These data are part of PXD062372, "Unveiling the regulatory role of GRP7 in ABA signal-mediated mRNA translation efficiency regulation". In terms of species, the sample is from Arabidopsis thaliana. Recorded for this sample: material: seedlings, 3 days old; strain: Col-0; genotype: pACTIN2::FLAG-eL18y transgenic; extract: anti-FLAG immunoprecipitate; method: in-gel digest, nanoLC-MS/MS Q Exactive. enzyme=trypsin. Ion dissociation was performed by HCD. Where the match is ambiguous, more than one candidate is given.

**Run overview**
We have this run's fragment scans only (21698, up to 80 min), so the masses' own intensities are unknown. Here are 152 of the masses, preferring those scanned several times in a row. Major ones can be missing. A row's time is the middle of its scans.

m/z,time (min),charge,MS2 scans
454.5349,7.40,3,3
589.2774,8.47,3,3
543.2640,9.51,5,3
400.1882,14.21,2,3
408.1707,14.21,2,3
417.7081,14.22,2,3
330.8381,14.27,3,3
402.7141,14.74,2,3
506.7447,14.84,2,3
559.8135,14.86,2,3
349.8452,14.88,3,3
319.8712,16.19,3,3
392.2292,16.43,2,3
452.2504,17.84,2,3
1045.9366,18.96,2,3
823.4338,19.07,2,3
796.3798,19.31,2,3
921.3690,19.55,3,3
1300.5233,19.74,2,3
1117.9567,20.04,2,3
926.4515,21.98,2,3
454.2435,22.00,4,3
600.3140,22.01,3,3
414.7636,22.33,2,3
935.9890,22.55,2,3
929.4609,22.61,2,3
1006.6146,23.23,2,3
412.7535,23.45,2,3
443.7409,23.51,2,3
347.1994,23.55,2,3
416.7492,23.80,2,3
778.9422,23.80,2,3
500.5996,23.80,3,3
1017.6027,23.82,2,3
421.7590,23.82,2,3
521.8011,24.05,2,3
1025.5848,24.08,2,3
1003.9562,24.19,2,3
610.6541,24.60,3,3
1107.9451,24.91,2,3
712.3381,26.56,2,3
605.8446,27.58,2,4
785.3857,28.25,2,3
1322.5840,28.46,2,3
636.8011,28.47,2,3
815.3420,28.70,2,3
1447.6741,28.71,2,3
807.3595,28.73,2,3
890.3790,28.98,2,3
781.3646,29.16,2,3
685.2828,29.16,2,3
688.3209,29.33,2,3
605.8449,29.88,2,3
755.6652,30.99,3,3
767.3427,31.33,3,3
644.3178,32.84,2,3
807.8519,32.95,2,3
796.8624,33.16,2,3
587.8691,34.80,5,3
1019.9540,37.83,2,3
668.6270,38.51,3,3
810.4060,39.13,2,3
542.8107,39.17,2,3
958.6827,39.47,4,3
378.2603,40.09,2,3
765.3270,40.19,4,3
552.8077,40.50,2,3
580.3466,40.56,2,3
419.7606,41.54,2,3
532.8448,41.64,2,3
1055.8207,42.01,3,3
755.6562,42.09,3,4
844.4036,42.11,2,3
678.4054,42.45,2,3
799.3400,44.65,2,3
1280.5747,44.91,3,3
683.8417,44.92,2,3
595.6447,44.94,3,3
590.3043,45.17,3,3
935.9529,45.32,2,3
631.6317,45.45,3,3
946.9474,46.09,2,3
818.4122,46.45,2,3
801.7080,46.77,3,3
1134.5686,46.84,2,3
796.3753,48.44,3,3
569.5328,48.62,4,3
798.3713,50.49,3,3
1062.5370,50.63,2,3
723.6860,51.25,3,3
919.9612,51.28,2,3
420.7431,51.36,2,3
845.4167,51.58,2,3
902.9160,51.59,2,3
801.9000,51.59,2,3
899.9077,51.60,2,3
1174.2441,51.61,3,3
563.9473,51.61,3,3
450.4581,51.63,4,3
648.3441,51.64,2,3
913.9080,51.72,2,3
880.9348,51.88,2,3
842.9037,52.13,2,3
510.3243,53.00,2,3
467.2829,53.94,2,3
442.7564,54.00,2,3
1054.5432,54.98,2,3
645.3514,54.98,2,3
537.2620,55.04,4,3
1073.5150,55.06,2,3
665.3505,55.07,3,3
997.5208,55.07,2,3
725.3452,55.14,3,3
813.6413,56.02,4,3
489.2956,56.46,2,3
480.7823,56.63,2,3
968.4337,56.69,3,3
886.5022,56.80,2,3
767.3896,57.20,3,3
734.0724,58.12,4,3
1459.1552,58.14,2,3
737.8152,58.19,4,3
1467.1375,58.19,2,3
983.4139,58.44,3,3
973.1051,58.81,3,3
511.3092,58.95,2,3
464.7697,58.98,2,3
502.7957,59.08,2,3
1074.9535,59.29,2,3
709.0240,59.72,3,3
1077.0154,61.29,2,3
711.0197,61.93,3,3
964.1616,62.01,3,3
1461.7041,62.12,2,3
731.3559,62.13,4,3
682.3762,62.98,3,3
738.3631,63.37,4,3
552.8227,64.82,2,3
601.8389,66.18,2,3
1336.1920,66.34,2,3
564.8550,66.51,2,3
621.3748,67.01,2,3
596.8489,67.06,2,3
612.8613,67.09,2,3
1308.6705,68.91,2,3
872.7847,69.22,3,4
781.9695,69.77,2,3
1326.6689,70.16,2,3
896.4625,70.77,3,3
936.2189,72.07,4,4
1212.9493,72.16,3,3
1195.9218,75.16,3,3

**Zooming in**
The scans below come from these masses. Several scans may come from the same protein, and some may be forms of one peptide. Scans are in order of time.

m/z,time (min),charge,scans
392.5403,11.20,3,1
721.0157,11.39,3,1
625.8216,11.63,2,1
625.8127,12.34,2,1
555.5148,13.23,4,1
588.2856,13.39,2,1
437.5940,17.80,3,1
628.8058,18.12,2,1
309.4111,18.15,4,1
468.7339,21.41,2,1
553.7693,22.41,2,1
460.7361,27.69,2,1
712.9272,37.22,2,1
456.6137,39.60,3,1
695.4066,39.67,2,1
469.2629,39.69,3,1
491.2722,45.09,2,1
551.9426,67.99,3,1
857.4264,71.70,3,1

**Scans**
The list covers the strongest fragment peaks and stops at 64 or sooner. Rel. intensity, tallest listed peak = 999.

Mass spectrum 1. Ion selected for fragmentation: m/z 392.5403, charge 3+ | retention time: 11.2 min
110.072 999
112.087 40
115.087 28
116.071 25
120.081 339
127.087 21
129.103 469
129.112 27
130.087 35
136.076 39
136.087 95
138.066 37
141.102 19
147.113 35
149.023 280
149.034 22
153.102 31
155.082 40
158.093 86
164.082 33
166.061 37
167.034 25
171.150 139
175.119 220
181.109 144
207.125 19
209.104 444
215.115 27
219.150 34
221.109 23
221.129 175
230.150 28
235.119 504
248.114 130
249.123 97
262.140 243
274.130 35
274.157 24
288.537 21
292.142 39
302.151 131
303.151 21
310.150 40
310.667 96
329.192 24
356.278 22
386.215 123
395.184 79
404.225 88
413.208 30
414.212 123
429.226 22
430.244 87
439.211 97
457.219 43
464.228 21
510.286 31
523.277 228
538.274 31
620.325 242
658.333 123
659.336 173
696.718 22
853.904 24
Identified fragments: 175.119 y(1) +R, 386.215 y(4) +T(-h2o)AG, 523.277 y(5) +H, 262.140 y(5) 2+, 620.325 y(6) +P, 310.667 y(6) 2+, 209.104 b(2) +HA, 310.150 b(3) +T, 457.219 b(4) +F, 158.093 y(1)-NH3, 215.115 y(2)-NH3, 302.151 y(6)-NH3 2+, 292.142 b(3)-H2O, 439.211 b(4)-H2O, 538.274 b(5)-H2O, 181.109 a(2), 429.226 a(4), 127.087 int T(-h2o)A-CO, 155.082 int T(-h2o)A, 207.125 int PH-CO, 221.129 int TF-CO, 235.119 int PH, 249.123 int TF, 110.072 imm. H, 112.087 imm. R-NH3, 120.081 imm. F, 129.112 imm. R
Proposed peptides:
  HATFVPHT(-h2o)AGR (confidence 85%)
Source protein: Small ribosomal subunit protein uS7z (RPS5A, Q9ZUT9) (or a close relative)

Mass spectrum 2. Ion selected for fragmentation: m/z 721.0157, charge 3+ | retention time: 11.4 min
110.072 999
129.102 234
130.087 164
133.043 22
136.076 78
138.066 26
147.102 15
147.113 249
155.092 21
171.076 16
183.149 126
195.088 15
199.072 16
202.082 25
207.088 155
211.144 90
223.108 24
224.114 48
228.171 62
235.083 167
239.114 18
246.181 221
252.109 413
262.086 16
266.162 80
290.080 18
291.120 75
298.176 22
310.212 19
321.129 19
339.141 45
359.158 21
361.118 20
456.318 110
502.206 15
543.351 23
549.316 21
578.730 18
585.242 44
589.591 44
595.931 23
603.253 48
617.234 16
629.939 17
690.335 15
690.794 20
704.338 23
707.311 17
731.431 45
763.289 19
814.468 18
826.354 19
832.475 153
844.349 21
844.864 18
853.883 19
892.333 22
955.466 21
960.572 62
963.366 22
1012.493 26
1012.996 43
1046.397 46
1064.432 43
Identified fragments: 147.113 y(1) +K, 246.181 y(2) +V, 456.318 y(4) +PI, 543.351 y(5) +S, 731.431 y(7) +ST, 832.475 y(8) +T, 960.572 y(9) +K, 549.316 y(10) 2+ +H, 955.466 y(17) 2+, 1012.493 y(18) 2+ +N, 252.109 b(2) +HN, 339.141 b(3) +S, 502.206 b(4) +Y, 603.253 b(5) +T, 763.289 b(6) +C(cam), 892.333 b(7) +E, 963.366 b(8) +A, 129.102 y(1)-H2O, 130.087 y(1)-NH3, 228.171 y(2)-H2O, 814.468 y(8)-H2O, 235.083 b(2)-NH3, 321.129 b(3)-H2O, 585.242 b(5)-H2O, 1046.397 b(9)-H2O, 224.114 a(2), 183.149 int PI-CO, 202.082 int NS, 211.144 int PI, 239.114 int TH, 262.086 int TC(cam), 266.162 int HK, 290.080 int C(cam)E, 298.176 int SPI, 310.212 int PIV, 361.118 int C(cam)EA, 110.072 imm. H, 133.043 imm. C(cam), 136.076 imm. Y, 1012.996 y(18) 2+ M+1
Proposed peptides:
  HNSYTC(cam)EATHKTSTSPIVK (confidence 99%)

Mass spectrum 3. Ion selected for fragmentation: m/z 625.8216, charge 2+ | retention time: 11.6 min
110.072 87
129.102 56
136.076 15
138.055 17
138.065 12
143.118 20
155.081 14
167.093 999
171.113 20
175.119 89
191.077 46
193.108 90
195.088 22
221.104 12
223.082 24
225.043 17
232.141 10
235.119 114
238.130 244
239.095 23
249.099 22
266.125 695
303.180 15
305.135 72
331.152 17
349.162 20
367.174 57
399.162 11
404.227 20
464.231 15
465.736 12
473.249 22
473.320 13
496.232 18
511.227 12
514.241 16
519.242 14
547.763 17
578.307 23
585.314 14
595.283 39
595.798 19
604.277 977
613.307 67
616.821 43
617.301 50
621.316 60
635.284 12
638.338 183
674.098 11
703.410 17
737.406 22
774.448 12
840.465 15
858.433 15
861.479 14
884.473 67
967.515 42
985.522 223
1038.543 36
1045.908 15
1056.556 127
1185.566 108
Identified fragments: 175.119 y(1) +R, 232.141 y(2) +G, 303.180 y(3) +A, 404.227 y(4) +T, 638.338 y(6) +PH, 737.406 y(7) +V, 884.473 y(8) +F, 985.522 y(9) +T, 1056.556 y(10) +A, 266.125 b(2) +H(cam)A, 367.174 b(3) +T, 514.241 b(4) +F, 613.307 b(5) +V, 621.316 y(6)-NH3, 967.515 y(9)-H2O, 1038.543 y(10)-H2O, 349.162 b(3)-H2O, 496.232 b(4)-H2O, 465.736 b(8)-H2O 2+, 167.093 a(1), 238.130 a(2), 585.314 a(5), 616.821 precursor-H2O 2+, 235.119 int PH, 110.072 imm. H
Proposed peptides:
  H(cam)ATFVPHTAGR (confidence 80%)
  (cam)-HATFVPHTAGR (confidence 10%)
Same sequence; the site is what is uncertain.
Source protein: Small ribosomal subunit protein uS7z (RPS5A, Q9ZUT9) (or a close relative)

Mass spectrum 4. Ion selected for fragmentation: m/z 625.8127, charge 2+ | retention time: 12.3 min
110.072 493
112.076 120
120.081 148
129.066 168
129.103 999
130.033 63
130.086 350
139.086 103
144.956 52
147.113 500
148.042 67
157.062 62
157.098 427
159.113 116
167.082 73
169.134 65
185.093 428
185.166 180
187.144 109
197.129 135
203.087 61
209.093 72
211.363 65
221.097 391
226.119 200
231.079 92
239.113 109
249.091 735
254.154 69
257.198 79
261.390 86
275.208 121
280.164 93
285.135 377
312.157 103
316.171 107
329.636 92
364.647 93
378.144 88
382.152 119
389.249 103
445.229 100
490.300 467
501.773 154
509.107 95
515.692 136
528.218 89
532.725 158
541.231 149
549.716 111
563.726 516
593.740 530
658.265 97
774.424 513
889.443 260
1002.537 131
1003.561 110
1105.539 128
Identified fragments: 147.113 y(1) +K, 275.208 y(2) +K, 389.249 y(3) +N, 490.300 y(4) +T, 774.424 y(6) +FH, 889.443 y(7) +D, 445.229 y(7) 2+, 1002.537 y(8) +L, 501.773 y(8) 2+, 249.091 b(2) +M(ox)T, 129.103 y(1)-H2O, 130.086 y(1)-NH3, 257.198 y(2)-H2O, 185.093 b(2)-CH4SO, 231.079 b(2)-H2O, 221.097 a(2), 110.072 imm. H, 120.081 imm. F
Proposed peptides:
  M(ox)TLDFHTNKK (confidence 99%)
Source protein: Small ribosomal subunit protein eS17z (RPS17A, P49205) (or a close relative)

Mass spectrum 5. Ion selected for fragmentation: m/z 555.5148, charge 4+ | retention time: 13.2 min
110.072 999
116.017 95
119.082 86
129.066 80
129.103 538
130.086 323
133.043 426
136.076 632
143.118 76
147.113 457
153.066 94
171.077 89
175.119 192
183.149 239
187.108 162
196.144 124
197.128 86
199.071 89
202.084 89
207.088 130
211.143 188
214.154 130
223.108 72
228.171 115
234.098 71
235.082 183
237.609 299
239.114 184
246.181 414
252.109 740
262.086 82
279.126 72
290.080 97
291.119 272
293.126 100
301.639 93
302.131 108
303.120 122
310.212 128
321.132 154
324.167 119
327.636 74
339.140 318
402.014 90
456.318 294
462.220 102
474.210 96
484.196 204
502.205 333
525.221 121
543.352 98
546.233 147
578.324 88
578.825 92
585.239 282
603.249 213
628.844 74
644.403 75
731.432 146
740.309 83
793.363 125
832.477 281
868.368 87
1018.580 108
Against scan 2, the neutral mass is about 58.00 Da heavier. The peaks in common include scan 2's b(4), b(5), y(1), y(2), y(4), y(5), y(7) and y(8). Moved by the same mass, divided by the ion's charge: that scan's y(9) to 1018.580, y(10) 2+ to 578.324.
Identified fragments: 147.113 y(1) +K, 246.181 y(2) +V, 456.318 y(4) +PI, 543.352 y(5) +S, 644.403 y(6) +T, 731.432 y(7) +S, 832.477 y(8) +T, 1018.580 y(9) +K(cm), 578.324 y(10) 2+ +H, 628.844 y(11) 2+ +T, 252.109 b(2) +HN, 339.140 b(3) +S, 502.205 b(4) +Y, 603.249 b(5) +T, 302.131 b(5) 2+, 129.103 y(1)-H2O, 130.086 y(1)-NH3, 228.171 y(2)-H2O, 234.098 b(2)-H2O, 235.082 b(2)-NH3, 321.132 b(3)-H2O, 484.196 b(4)-H2O, 585.239 b(5)-H2O, 293.126 b(5)-H2O 2+, 474.210 a(4), 183.149 int PI-CO, 202.084 int NS, 211.143 int PI, 239.114 int TH, 262.086 int TC(cam), 290.080 int C(cam)E, 310.212 int PIV, 324.167 int HK(cm), 110.072 imm. H, 133.043 imm. C(cam), 136.076 imm. Y, 578.825 y(10) 2+ M+1
Proposed peptides:
  HNSYTC(cam)EATHK(cm)TSTSPIVK (confidence 75%)

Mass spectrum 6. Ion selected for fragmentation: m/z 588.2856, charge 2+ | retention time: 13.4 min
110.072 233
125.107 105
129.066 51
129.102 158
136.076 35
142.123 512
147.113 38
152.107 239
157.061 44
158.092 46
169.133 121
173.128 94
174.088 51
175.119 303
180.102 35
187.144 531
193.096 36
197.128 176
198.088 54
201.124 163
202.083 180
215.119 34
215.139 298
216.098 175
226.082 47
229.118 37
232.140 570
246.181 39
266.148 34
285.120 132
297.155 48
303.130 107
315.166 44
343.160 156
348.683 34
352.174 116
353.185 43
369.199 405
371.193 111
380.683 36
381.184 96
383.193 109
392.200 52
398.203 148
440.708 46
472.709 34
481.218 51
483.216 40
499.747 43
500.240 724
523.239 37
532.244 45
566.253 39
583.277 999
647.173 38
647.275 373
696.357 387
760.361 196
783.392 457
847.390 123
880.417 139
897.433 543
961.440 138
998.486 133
Identified fragments: 175.119 y(1) +R, 232.140 y(2) +G, 369.199 y(3) +H, 500.240 y(4) +M, 647.275 y(5) +M(ox), 760.361 y(6) +L, 380.683 y(6) 2+, 847.390 y(7) +S, 961.440 y(8) +N, 481.218 y(8) 2+, 215.139 b(2) +LT, 158.092 y(1)-NH3, 352.174 y(3)-NH3, 483.216 y(4)-NH3, 583.277 y(5)-CH4SO, 696.357 y(6)-CH4SO, 348.683 y(6)-CH4SO 2+, 783.392 y(7)-CH4SO, 897.433 y(8)-CH4SO, 472.709 y(8)-NH3 2+, 998.486 y(9)-CH4SO, 197.128 b(2)-H2O, 398.203 b(4)-H2O, 187.144 a(2), 173.128 int SL-CO, 174.088 int NS-CO, 198.088 int TN-H2O, 201.124 int SL, 202.083 int NS, 216.098 int TN, 285.120 int TNS-H2O, 297.155 int NSL-H2O, 303.130 int TNS, 315.166 int NSL, 110.072 imm. H
Proposed peptides:
  LTNSLM(ox)MHGR (confidence 99%)
Source protein: Small ribosomal subunit protein uS7z (RPS5A, Q9ZUT9) (or a close relative)

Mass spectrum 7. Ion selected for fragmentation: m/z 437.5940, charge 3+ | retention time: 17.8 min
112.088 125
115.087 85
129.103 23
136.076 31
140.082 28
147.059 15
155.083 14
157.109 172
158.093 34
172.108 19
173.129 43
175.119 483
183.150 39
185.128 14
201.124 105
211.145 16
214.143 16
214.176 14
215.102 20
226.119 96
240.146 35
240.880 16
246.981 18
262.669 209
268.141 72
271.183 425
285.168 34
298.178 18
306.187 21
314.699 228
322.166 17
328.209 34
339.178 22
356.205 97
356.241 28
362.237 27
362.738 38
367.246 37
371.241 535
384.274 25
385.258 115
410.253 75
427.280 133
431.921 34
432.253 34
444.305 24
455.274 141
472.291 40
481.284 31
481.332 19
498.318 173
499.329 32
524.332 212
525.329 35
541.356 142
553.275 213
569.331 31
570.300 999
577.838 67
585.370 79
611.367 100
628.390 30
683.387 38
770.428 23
Identified fragments: 175.119 y(1) +R, 444.305 y(3) +LR, 541.356 y(4) +P, 271.183 y(4) 2+, 628.390 y(5) +S, 314.699 y(5) 2+, 371.241 y(6) 2+ +I, 577.838 y(10) 2+, 285.168 b(2) +RQ, 356.205 b(3) +A, 455.274 b(4) +V, 570.300 b(5) +D, 683.387 b(6) +I, 157.109 y(1)-H2O, 158.093 y(1)-NH3, 427.280 y(3)-NH3, 214.143 y(3)-NH3 2+, 524.332 y(4)-NH3, 262.669 y(4)-NH3 2+, 611.367 y(5)-NH3, 306.187 y(5)-NH3 2+, 362.237 y(6)-H2O 2+, 268.141 b(2)-NH3, 339.178 b(3)-NH3, 553.275 b(5)-NH3, 328.209 a(3), 431.921 precursor-NH3 3+, 173.129 int IS-CO, 183.150 int PL-CO, 201.124 int IS, 211.145 int PL, 215.102 int VD, 298.178 int ISP, 367.246 int PLR, 112.088 imm. R-NH3, 432.253 precursor-NH3 3+ M+1
Proposed peptides:
  RQAVDISPLRR (confidence 99%)
Source protein: Small ribosomal subunit protein uS7z (RPS5A, Q9ZUT9) (or a close relative)

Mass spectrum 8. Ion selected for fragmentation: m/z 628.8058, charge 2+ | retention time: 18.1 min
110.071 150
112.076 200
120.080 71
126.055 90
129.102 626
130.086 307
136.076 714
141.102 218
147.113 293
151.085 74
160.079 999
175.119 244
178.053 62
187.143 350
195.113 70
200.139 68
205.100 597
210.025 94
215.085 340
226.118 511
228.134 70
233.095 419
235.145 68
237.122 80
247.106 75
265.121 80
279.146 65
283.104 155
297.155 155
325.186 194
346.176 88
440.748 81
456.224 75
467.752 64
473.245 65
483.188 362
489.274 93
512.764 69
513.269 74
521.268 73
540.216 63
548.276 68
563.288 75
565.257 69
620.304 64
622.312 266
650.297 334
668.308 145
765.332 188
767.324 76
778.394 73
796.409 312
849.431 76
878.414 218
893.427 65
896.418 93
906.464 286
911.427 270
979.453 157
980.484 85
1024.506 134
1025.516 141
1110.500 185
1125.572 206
Identified fragments: 147.113 y(1) +K, 911.427 y(7), 456.224 y(7) 2+, 1024.506 y(8) +L, 512.764 y(8) 2+, 1125.572 y(9) +T, 563.288 y(9) 2+, 233.095 b(2) +MT, 346.176 b(3) +L, 483.188 b(4) +D(na), 767.324 b(6) +FH, 1110.500 b(9) +TNK, 129.102 y(1)-H2O, 130.086 y(1)-NH3, 893.427 y(7)-H2O, 215.085 b(2)-H2O, 205.100 a(2), 620.304 precursor-NH3 2+, 110.071 imm. H, 120.080 imm. F, 513.269 y(8) 2+ M+1, 1025.516 y(8) M+1
Proposed peptides:
  MTLDFHTNKK + a sodium ion in place of a proton (+21.982 Da) (site open) (confidence 90%)
Source protein: Small ribosomal subunit protein eS17z (RPS17A, P49205) (or a close relative)

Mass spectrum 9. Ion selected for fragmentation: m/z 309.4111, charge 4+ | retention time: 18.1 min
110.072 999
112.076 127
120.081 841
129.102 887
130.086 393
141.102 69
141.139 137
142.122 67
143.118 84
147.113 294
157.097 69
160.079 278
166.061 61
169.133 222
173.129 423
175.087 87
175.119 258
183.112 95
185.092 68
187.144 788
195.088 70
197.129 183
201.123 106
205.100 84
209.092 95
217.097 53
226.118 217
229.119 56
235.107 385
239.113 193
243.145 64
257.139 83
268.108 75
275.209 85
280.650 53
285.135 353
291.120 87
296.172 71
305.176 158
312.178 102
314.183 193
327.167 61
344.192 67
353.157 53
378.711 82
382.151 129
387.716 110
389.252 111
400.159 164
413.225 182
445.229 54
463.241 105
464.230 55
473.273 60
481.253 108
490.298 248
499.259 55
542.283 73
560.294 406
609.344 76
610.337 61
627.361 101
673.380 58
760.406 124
Relative to scan 4, this peptide measures about 16.00 Da lighter. The peaks in common include scan 4's y(1), y(2), y(3), y(4) and y(7) 2+.
Identified fragments: 147.113 y(1) +K, 275.209 y(2) +K, 389.252 y(3) +N, 490.298 y(4) +T, 627.361 y(5) +H, 314.183 y(5) 2+, 387.716 y(6) 2+ +F, 445.229 y(7) 2+ +D, 129.102 y(1)-H2O, 130.086 y(1)-NH3, 473.273 y(4)-NH3, 609.344 y(5)-H2O, 610.337 y(5)-NH3, 305.176 y(5)-H2O 2+, 378.711 y(6)-H2O 2+, 205.100 a(2), 344.192 int TNK, 353.157 int HTN, 400.159 int DFH, 481.253 int HTNK, 110.072 imm. H, 120.081 imm. F
Proposed peptides:
  MTLDFHTNKK (confidence 99%)
Source protein: Small ribosomal subunit protein eS17z (RPS17A, P49205) (or a close relative)
Likely also present: APSIFTHR, charge 3, m/z 310.17; its peaks: 175.119 y(1), 312.178 y(2), 413.225 y(3), 560.294 y(4), 673.380 y(5), 760.406 y(6)

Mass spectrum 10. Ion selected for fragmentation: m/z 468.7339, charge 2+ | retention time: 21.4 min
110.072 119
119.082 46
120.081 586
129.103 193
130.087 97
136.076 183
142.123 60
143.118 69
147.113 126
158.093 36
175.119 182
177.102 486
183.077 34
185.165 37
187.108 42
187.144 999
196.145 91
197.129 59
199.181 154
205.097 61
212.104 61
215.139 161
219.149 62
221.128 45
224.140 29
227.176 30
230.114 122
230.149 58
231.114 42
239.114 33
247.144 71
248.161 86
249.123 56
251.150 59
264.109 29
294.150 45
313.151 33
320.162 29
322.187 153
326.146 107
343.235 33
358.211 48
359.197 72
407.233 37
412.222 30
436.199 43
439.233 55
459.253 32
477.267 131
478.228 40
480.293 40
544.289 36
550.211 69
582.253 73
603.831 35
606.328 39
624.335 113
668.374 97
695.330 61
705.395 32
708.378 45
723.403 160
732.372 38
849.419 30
Identified fragments: 147.113 y(1) +K, 294.150 y(2) +M(ox), 407.233 y(3) +L, 544.289 y(4) +H, 732.372 y(6) +ST, 205.097 b(2) +GF, 129.103 y(1)-H2O, 130.087 y(1)-NH3, 230.149 y(2)-CH4SO, 343.235 y(3)-CH4SO, 480.293 y(4)-CH4SO, 668.374 y(6)-CH4SO, 177.102 a(2), 326.146 int STH, 439.233 int STHL, 110.072 imm. H, 120.081 imm. F
Proposed peptides:
  GFSTHLM(ox)K (confidence 75%)
Source protein: Small ribosomal subunit protein eS17z (RPS17A, P49205) (or a close relative), if the peptide is right

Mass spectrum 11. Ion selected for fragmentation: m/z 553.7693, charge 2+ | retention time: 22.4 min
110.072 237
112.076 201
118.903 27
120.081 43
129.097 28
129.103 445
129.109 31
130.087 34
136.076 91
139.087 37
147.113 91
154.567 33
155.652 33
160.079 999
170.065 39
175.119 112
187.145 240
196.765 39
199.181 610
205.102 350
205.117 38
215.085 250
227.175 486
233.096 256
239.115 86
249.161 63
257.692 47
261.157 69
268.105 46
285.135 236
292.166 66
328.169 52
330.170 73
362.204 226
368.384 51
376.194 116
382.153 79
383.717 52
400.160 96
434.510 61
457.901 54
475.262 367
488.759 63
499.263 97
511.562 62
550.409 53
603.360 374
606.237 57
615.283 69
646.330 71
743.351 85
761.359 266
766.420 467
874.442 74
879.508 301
Relative to scan 9, this peptide measures about 128.09 Da lighter. The peaks in common include that scan's y(1). Shifted by that mass: scan 9's y(3) to 261.157 (y(2) here), y(4) to 362.204 (y(3) here), y(5) to 499.263 (y(4) here).
Identified fragments: 147.113 y(1) +K, 261.157 y(2) +N, 362.204 y(3) +T, 499.263 y(4) +H, 646.330 y(5) +F, 761.359 y(6) +D, 874.442 y(7) +L, 233.096 b(2) +MT, 129.103 y(1)-H2O, 130.087 y(1)-NH3, 743.351 y(6)-H2O, 215.085 b(2)-H2O, 328.169 b(3)-H2O, 205.102 a(2), 400.160 int DFH, 110.072 imm. H, 120.081 imm. F
Proposed peptides:
  MTLDFHTNK (confidence 99%)
Source protein: Small ribosomal subunit protein eS17z (RPS17A, P49205) (or a close relative)
Likely also present: LLIYKVSNR, charge 2, m/z 553.34; its peaks: 175.119 y(1), 227.175 b(2), 376.194 y(3), 475.262 y(4), 603.360 y(5), 766.420 y(6), 879.508 y(7)

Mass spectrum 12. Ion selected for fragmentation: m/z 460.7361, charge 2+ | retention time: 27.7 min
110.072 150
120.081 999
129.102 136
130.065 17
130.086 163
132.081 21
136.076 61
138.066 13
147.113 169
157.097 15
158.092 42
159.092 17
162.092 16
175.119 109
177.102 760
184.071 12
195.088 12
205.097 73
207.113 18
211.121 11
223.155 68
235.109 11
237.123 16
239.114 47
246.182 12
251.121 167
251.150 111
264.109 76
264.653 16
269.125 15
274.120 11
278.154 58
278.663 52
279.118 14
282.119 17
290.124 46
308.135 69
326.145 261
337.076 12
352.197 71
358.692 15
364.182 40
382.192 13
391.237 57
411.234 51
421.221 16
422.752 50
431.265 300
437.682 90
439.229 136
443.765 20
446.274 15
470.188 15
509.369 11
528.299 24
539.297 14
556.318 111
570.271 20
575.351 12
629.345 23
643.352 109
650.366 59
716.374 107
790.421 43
Identified fragments: 147.113 y(1) +K, 278.154 y(2) +M, 391.237 y(3) +L, 528.299 y(4) +H, 264.653 y(4) 2+, 629.345 y(5) +T, 716.374 y(6) +S, 358.692 y(6) 2+, 205.097 b(2) +GF, 129.102 y(1)-H2O, 130.086 y(1)-NH3, 274.120 b(3)-H2O, 177.102 a(2), 207.113 int FS-CO, 211.121 int TH-CO, 223.155 int HL-CO, 235.109 int FS, 239.114 int TH, 251.150 int HL, 308.135 int STH-H2O, 326.145 int STH, 352.197 int THL, 382.192 int HLM, 439.229 int STHL, 110.072 imm. H, 120.081 imm. F
Proposed peptides:
  GFSTHLMK (confidence 99%)
Source protein: Small ribosomal subunit protein eS17z (RPS17A, P49205) (or a close relative)

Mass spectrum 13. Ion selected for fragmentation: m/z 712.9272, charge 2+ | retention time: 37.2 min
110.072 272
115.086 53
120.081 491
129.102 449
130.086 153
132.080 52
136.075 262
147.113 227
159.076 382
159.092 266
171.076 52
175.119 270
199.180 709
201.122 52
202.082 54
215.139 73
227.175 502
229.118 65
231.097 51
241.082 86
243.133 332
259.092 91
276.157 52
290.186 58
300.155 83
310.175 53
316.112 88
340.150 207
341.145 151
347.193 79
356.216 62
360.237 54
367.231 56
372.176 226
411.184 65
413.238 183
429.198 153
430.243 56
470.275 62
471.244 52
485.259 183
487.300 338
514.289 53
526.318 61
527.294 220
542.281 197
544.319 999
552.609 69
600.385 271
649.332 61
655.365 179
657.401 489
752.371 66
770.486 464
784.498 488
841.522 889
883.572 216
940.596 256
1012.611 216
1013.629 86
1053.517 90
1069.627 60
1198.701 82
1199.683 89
Identified fragments: 175.119 y(1) +R, 360.237 y(2) +K(cam), 544.319 y(4) +PS, 657.401 y(5) +I, 770.486 y(6) +I, 841.522 y(7) +A, 940.596 y(8) +V, 1069.627 y(9) +E, 227.175 b(2) +IL, 356.216 b(3) +E, 485.259 b(4) +E, 655.365 b(6) +VA, 430.243 y(3)-NH3, 527.294 y(4)-NH3, 199.180 a(2), 201.122 int EV-CO, 215.139 int LE-CO, 229.118 int EV, 231.097 int EE-CO, 241.082 int EE-H2O, 243.133 int LE, 259.092 int EE, 300.155 int EVA, 372.176 int LEE, 413.238 int EVAI, 429.198 int EEVA, 471.244 int LEEV
Proposed peptides:
  ILEEVAIIPSK(cam)R (confidence 90%)
Source protein: Small ribosomal subunit protein eS17z (RPS17A, P49205) (or a close relative)

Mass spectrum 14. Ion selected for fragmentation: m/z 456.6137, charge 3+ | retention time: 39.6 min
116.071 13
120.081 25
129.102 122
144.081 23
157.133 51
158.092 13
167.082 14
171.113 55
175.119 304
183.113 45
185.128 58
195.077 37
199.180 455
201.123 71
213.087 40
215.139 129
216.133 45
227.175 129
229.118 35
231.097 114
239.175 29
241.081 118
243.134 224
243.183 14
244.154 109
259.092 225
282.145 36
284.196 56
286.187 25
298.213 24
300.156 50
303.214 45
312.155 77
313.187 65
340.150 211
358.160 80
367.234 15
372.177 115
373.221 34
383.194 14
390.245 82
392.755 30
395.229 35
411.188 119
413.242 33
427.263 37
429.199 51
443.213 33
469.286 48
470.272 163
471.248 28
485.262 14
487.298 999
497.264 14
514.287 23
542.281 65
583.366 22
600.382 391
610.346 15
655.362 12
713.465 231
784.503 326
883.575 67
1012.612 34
Compared with scan 13, the neutral mass is about 57.02 Da lighter. The peaks in common include scan 13's b(2), b(4), b(6) and y(1). Moved by the same mass: scan 13's y(2) to 303.214, y(4) to 487.298, y(5) to 600.382, y(6) to 713.465, y(7) to 784.503.
Identified fragments: 175.119 y(1) +R, 303.214 y(2) +K, 390.245 y(3) +S, 487.298 y(4) +P, 244.154 y(4) 2+, 600.382 y(5) +I, 713.465 y(6) +I, 784.503 y(7) +A, 392.755 y(7) 2+, 883.575 y(8) +V, 1012.612 y(9) +E, 227.175 b(2) +IL, 485.262 b(4) +EE, 655.362 b(6) +VA, 158.092 y(1)-NH3, 286.187 y(2)-NH3, 373.221 y(3)-NH3, 469.286 y(4)-H2O, 470.272 y(4)-NH3, 199.180 a(2), 157.133 int AI-CO, 171.113 int VA, 185.128 int AI, 201.123 int EV-CO, 215.139 int LE-CO, 216.133 int SK, 229.118 int EV, 231.097 int EE-CO, 241.081 int EE-H2O, 243.134 int LE, 259.092 int EE, 282.145 int EVA-H2O, 284.196 int VAI, 298.213 int AII, 300.156 int EVA, 313.187 int PSK, 340.150 int EEV-H2O, 358.160 int EEV, 372.177 int LEE, 413.242 int EVAI, 429.199 int EEVA
Proposed peptides:
  ILEEVAIIPSKR (confidence 99%)
Source protein: Small ribosomal subunit protein eS17z (RPS17A, P49205) (or a close relative)

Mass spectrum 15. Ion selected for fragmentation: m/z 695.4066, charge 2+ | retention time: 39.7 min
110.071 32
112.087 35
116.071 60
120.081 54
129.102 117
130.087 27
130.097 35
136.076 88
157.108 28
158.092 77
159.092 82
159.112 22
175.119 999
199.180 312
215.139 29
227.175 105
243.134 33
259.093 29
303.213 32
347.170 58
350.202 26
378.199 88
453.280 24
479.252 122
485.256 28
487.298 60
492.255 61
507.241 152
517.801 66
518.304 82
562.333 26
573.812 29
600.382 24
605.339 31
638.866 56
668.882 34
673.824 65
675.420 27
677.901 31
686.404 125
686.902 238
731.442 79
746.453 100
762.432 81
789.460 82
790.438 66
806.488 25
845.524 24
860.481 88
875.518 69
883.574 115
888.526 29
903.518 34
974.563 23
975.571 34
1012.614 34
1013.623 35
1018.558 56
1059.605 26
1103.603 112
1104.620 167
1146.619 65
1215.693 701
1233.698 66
Against scan 14, the neutral mass is about 21.98 Da heavier. Shared peaks include that scan's b(2), y(1), y(2), y(4), y(5), y(8) and y(9). Moved by the same mass: scan 14's b(4) to 507.241.
Identified fragments: 175.119 y(1) +R, 303.213 y(2) +K, 487.298 y(4) +PS, 600.382 y(5) +I, 883.574 y(8) +VAI, 1012.614 y(9) +E, 638.866 y(11) 2+ +LE(na), 227.175 b(2) +IL, 378.199 b(3) +E(na), 507.241 b(4) +E, 790.438 b(7) +VAI, 903.518 b(8) +I, 1215.693 b(11) +PSK, 157.108 y(1)-H2O, 158.092 y(1)-NH3, 1146.619 y(10)-NH3, 573.812 y(10)-NH3 2+, 199.180 a(2), 350.202 a(3), 762.432 a(7), 875.518 a(8), 686.404 precursor-H2O 2+, 112.087 imm. R-NH3, 1013.623 y(9) M+1
Proposed peptides:
  ILEEVAIIPSKR plus a sodium ion in place of a proton (+21.982 Da), site not determined (confidence 90%)
Source protein: Small ribosomal subunit protein eS17z (RPS17A, P49205) (or a close relative)

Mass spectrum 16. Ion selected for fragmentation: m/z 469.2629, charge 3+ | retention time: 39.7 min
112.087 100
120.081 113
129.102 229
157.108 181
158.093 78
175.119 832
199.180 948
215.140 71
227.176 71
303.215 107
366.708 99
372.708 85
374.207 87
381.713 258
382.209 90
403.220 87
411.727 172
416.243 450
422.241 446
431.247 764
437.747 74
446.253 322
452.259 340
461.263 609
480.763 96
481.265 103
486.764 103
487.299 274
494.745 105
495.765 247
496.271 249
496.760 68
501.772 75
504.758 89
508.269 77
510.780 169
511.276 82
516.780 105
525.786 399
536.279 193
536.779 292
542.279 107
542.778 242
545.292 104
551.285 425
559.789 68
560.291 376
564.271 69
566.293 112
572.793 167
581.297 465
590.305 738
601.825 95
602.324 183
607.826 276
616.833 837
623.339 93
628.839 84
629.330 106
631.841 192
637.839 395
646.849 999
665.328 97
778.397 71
Identified fragments: none made
Proposed peptides: unknown

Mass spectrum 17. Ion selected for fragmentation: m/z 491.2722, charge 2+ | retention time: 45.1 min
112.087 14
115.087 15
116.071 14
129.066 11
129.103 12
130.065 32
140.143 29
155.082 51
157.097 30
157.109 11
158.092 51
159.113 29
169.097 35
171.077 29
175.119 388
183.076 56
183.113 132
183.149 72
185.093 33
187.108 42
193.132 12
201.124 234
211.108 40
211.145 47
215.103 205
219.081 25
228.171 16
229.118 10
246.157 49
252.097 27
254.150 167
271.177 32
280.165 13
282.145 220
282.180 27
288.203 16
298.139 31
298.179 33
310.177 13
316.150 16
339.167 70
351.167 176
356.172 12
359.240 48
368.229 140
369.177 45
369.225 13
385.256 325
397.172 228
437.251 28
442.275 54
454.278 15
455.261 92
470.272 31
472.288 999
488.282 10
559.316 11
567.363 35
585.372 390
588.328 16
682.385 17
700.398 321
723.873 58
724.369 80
Identified fragments: 175.119 y(1) +R, 288.203 y(2) +L, 385.256 y(3) +P, 472.288 y(4) +S, 585.372 y(5) +I, 700.398 y(6) +D, 183.076 b(2) +(pyro)-QA, 282.145 b(3) +V, 397.172 b(4) +D, 157.109 y(1)-H2O, 158.092 y(1)-NH3, 271.177 y(2)-NH3, 368.229 y(3)-NH3, 454.278 y(4)-H2O, 455.261 y(4)-NH3, 567.363 y(5)-H2O, 682.385 y(6)-H2O, 155.082 a(2), 254.150 a(3), 369.177 a(4), 157.097 int SP-CO, 183.113 int IS-H2O, 183.149 int PL-CO, 185.093 int SP, 187.108 int VD-CO, 201.124 int IS, 211.145 int PL, 215.103 int VD, 229.118 int DI, 280.165 int ISP-H2O, 298.139 int DIS-H2O, 298.179 int ISP, 316.150 int DIS, 112.087 imm. R-NH3
Proposed peptides:
  (pyro)-QAVDISPLR (confidence 99%)
Source protein: Small ribosomal subunit protein uS7z (RPS5A, Q9ZUT9) (or a close relative)

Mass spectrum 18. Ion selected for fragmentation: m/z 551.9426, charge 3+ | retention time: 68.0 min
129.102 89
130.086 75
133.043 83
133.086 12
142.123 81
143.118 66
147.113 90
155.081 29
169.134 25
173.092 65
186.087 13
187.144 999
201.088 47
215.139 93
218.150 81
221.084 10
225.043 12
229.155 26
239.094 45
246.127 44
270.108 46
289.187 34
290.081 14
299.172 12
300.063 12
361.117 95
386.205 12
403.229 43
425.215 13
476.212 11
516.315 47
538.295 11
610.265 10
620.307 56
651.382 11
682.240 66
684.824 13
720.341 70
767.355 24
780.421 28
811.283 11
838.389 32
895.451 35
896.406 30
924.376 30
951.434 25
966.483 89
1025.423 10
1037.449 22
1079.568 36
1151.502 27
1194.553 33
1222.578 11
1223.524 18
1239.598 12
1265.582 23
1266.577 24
Identified fragments: 147.113 y(1) +K, 218.150 y(2) +A, 289.187 y(3) +A, 403.229 y(4) +N, 516.315 y(5) +I, 780.421 y(7) +E(na)L, 895.451 y(8) +D, 966.483 y(9) +A, 1079.568 y(10) +L, 1239.598 y(11) +C(cam), 620.307 y(11) 2+, 684.824 y(12) 2+ +E, 720.341 y(13) 2+ +A, 215.139 b(2) +TI, 1025.423 b(9), 129.102 y(1)-H2O, 130.086 y(1)-NH3, 386.205 y(4)-NH3, 1222.578 y(11)-NH3, 187.144 a(2), 173.092 int AE-CO, 186.087 int NA, 201.088 int AE, 290.081 int EC(cam), 299.172 int INA, 361.117 int AEC(cam), 133.043 imm. C(cam)
Proposed peptides:
  TIAEC(cam)LADELINAAK with a sodium ion in place of a proton (+21.982 Da) (unlocalised) (confidence 90%)
Source protein: Small ribosomal subunit protein uS7z (RPS5A, Q9ZUT9) (or a close relative)

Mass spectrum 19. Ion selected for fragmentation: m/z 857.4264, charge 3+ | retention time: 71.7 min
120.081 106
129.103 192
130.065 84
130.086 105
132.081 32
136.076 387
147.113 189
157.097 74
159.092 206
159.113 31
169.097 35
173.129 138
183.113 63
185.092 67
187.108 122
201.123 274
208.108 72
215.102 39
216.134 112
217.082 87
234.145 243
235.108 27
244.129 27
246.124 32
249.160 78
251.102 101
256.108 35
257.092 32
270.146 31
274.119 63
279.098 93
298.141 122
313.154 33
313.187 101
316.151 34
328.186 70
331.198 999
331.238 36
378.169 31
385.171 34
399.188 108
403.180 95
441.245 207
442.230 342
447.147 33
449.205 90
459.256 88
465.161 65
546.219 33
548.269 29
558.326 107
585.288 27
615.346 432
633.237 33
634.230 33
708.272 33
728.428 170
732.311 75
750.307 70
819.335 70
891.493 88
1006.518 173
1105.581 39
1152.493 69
Identified fragments: 147.113 y(1) +K, 234.145 y(2) +S, 331.198 y(3) +P, 459.256 y(4) +Q, 558.326 y(5) +V, 615.346 y(6) +G, 728.428 y(7) +I, 891.493 y(8) +Y, 1006.518 y(9) +D, 1105.581 y(10) +V, 274.119 b(2) +WS, 750.307 b(6), 1152.493 b(10), 129.103 y(1)-H2O, 130.086 y(1)-NH3, 216.134 y(2)-H2O, 313.187 y(3)-H2O, 157.097 y(3)-H2O 2+, 441.245 y(4)-H2O, 442.230 y(4)-NH3, 256.108 b(2)-H2O, 403.180 b(3)-H2O, 819.335 b(7)-H2O, 246.124 a(2), 159.113 int VS-CO, 169.097 int VS-H2O, 173.129 int VT-CO, 183.113 int VT-H2O, 185.092 int PS, 187.108 int VS, 201.123 int VT, 215.102 int DV, 217.082 int TD, 235.108 int SF, 251.102 int DY-CO, 279.098 int DY, 298.141 int VTD-H2O, 316.151 int VTD, 328.186 int LVD, 378.169 int VDY, 449.205 int DYIG, 465.161 int SFDD, 120.081 imm. F, 136.076 imm. Y, 159.092 imm. W
Proposed peptides:
  WSFDDVSVTDISLVDYIGVQPSK (confidence 99%)
Source protein: Small ribosomal subunit protein uS7z (RPS5A, Q9ZUT9)

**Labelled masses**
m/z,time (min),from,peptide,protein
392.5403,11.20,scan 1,HATFVPHT(-h2o)AGR,RPS5A (or a close relative)
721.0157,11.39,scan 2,HNSYTC(cam)EATHKTSTSPIVK,-
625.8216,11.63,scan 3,H(cam)ATFVPHTAGR (site uncertain),RPS5A (or a close relative)
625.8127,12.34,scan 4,M(ox)TLDFHTNKK,RPS17A (or a close relative)
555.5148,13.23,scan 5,HNSYTC(cam)EATHK(cm)TSTSPIVK (uncertain),-
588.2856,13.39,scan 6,LTNSLM(ox)MHGR,RPS5A (or a close relative)
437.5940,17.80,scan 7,RQAVDISPLRR,RPS5A (or a close relative)
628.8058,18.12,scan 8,"MTLDFHTNKK plus a sodium ion in place of a proton (+21.982 Da), site not determined",RPS17A (or a close relative)
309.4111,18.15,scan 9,MTLDFHTNKK,RPS17A (or a close relative)
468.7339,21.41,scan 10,GFSTHLM(ox)K (uncertain),"RPS17A (or a close relative), if the peptide is right"
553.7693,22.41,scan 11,MTLDFHTNK,RPS17A (or a close relative)
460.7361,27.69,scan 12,GFSTHLMK,RPS17A (or a close relative)
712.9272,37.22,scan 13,ILEEVAIIPSK(cam)R,RPS17A (or a close relative)
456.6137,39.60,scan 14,ILEEVAIIPSKR,RPS17A (or a close relative)
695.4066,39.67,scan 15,"ILEEVAIIPSKR and a sodium ion in place of a proton (+21.982 Da), position not fixed by the fragments",RPS17A (or a close relative)
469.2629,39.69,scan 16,unassigned,-
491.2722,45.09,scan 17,(pyro)-QAVDISPLR,RPS5A (or a close relative)
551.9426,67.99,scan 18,TIAEC(cam)LADELINAAK + a sodium ion in place of a proton (+21.982 Da) (site open),RPS5A (or a close relative)
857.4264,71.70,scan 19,WSFDDVSVTDISLVDYIGVQPSK,RPS5A

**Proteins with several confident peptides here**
- Scans 1, 3, 6, 7, 17, 18 and 19: 6 peptides of Small ribosomal subunit protein uS7z (RPS5A, Q9ZUT9). These scans cover residues 25-58, 75-84, 139-149 and 171-185 of its 207 residues. 5 of the peptides could also come from a close relative.
- Scans 4, 8, 9, 11, 12, 13, 14 and 15: 4 peptides of Small ribosomal subunit protein eS17z (RPS17A, P49205). These scans cover residues 24-45 and 52-59 of its 141 residues. Each could also come from a close relative. Scan 10 may belong here too.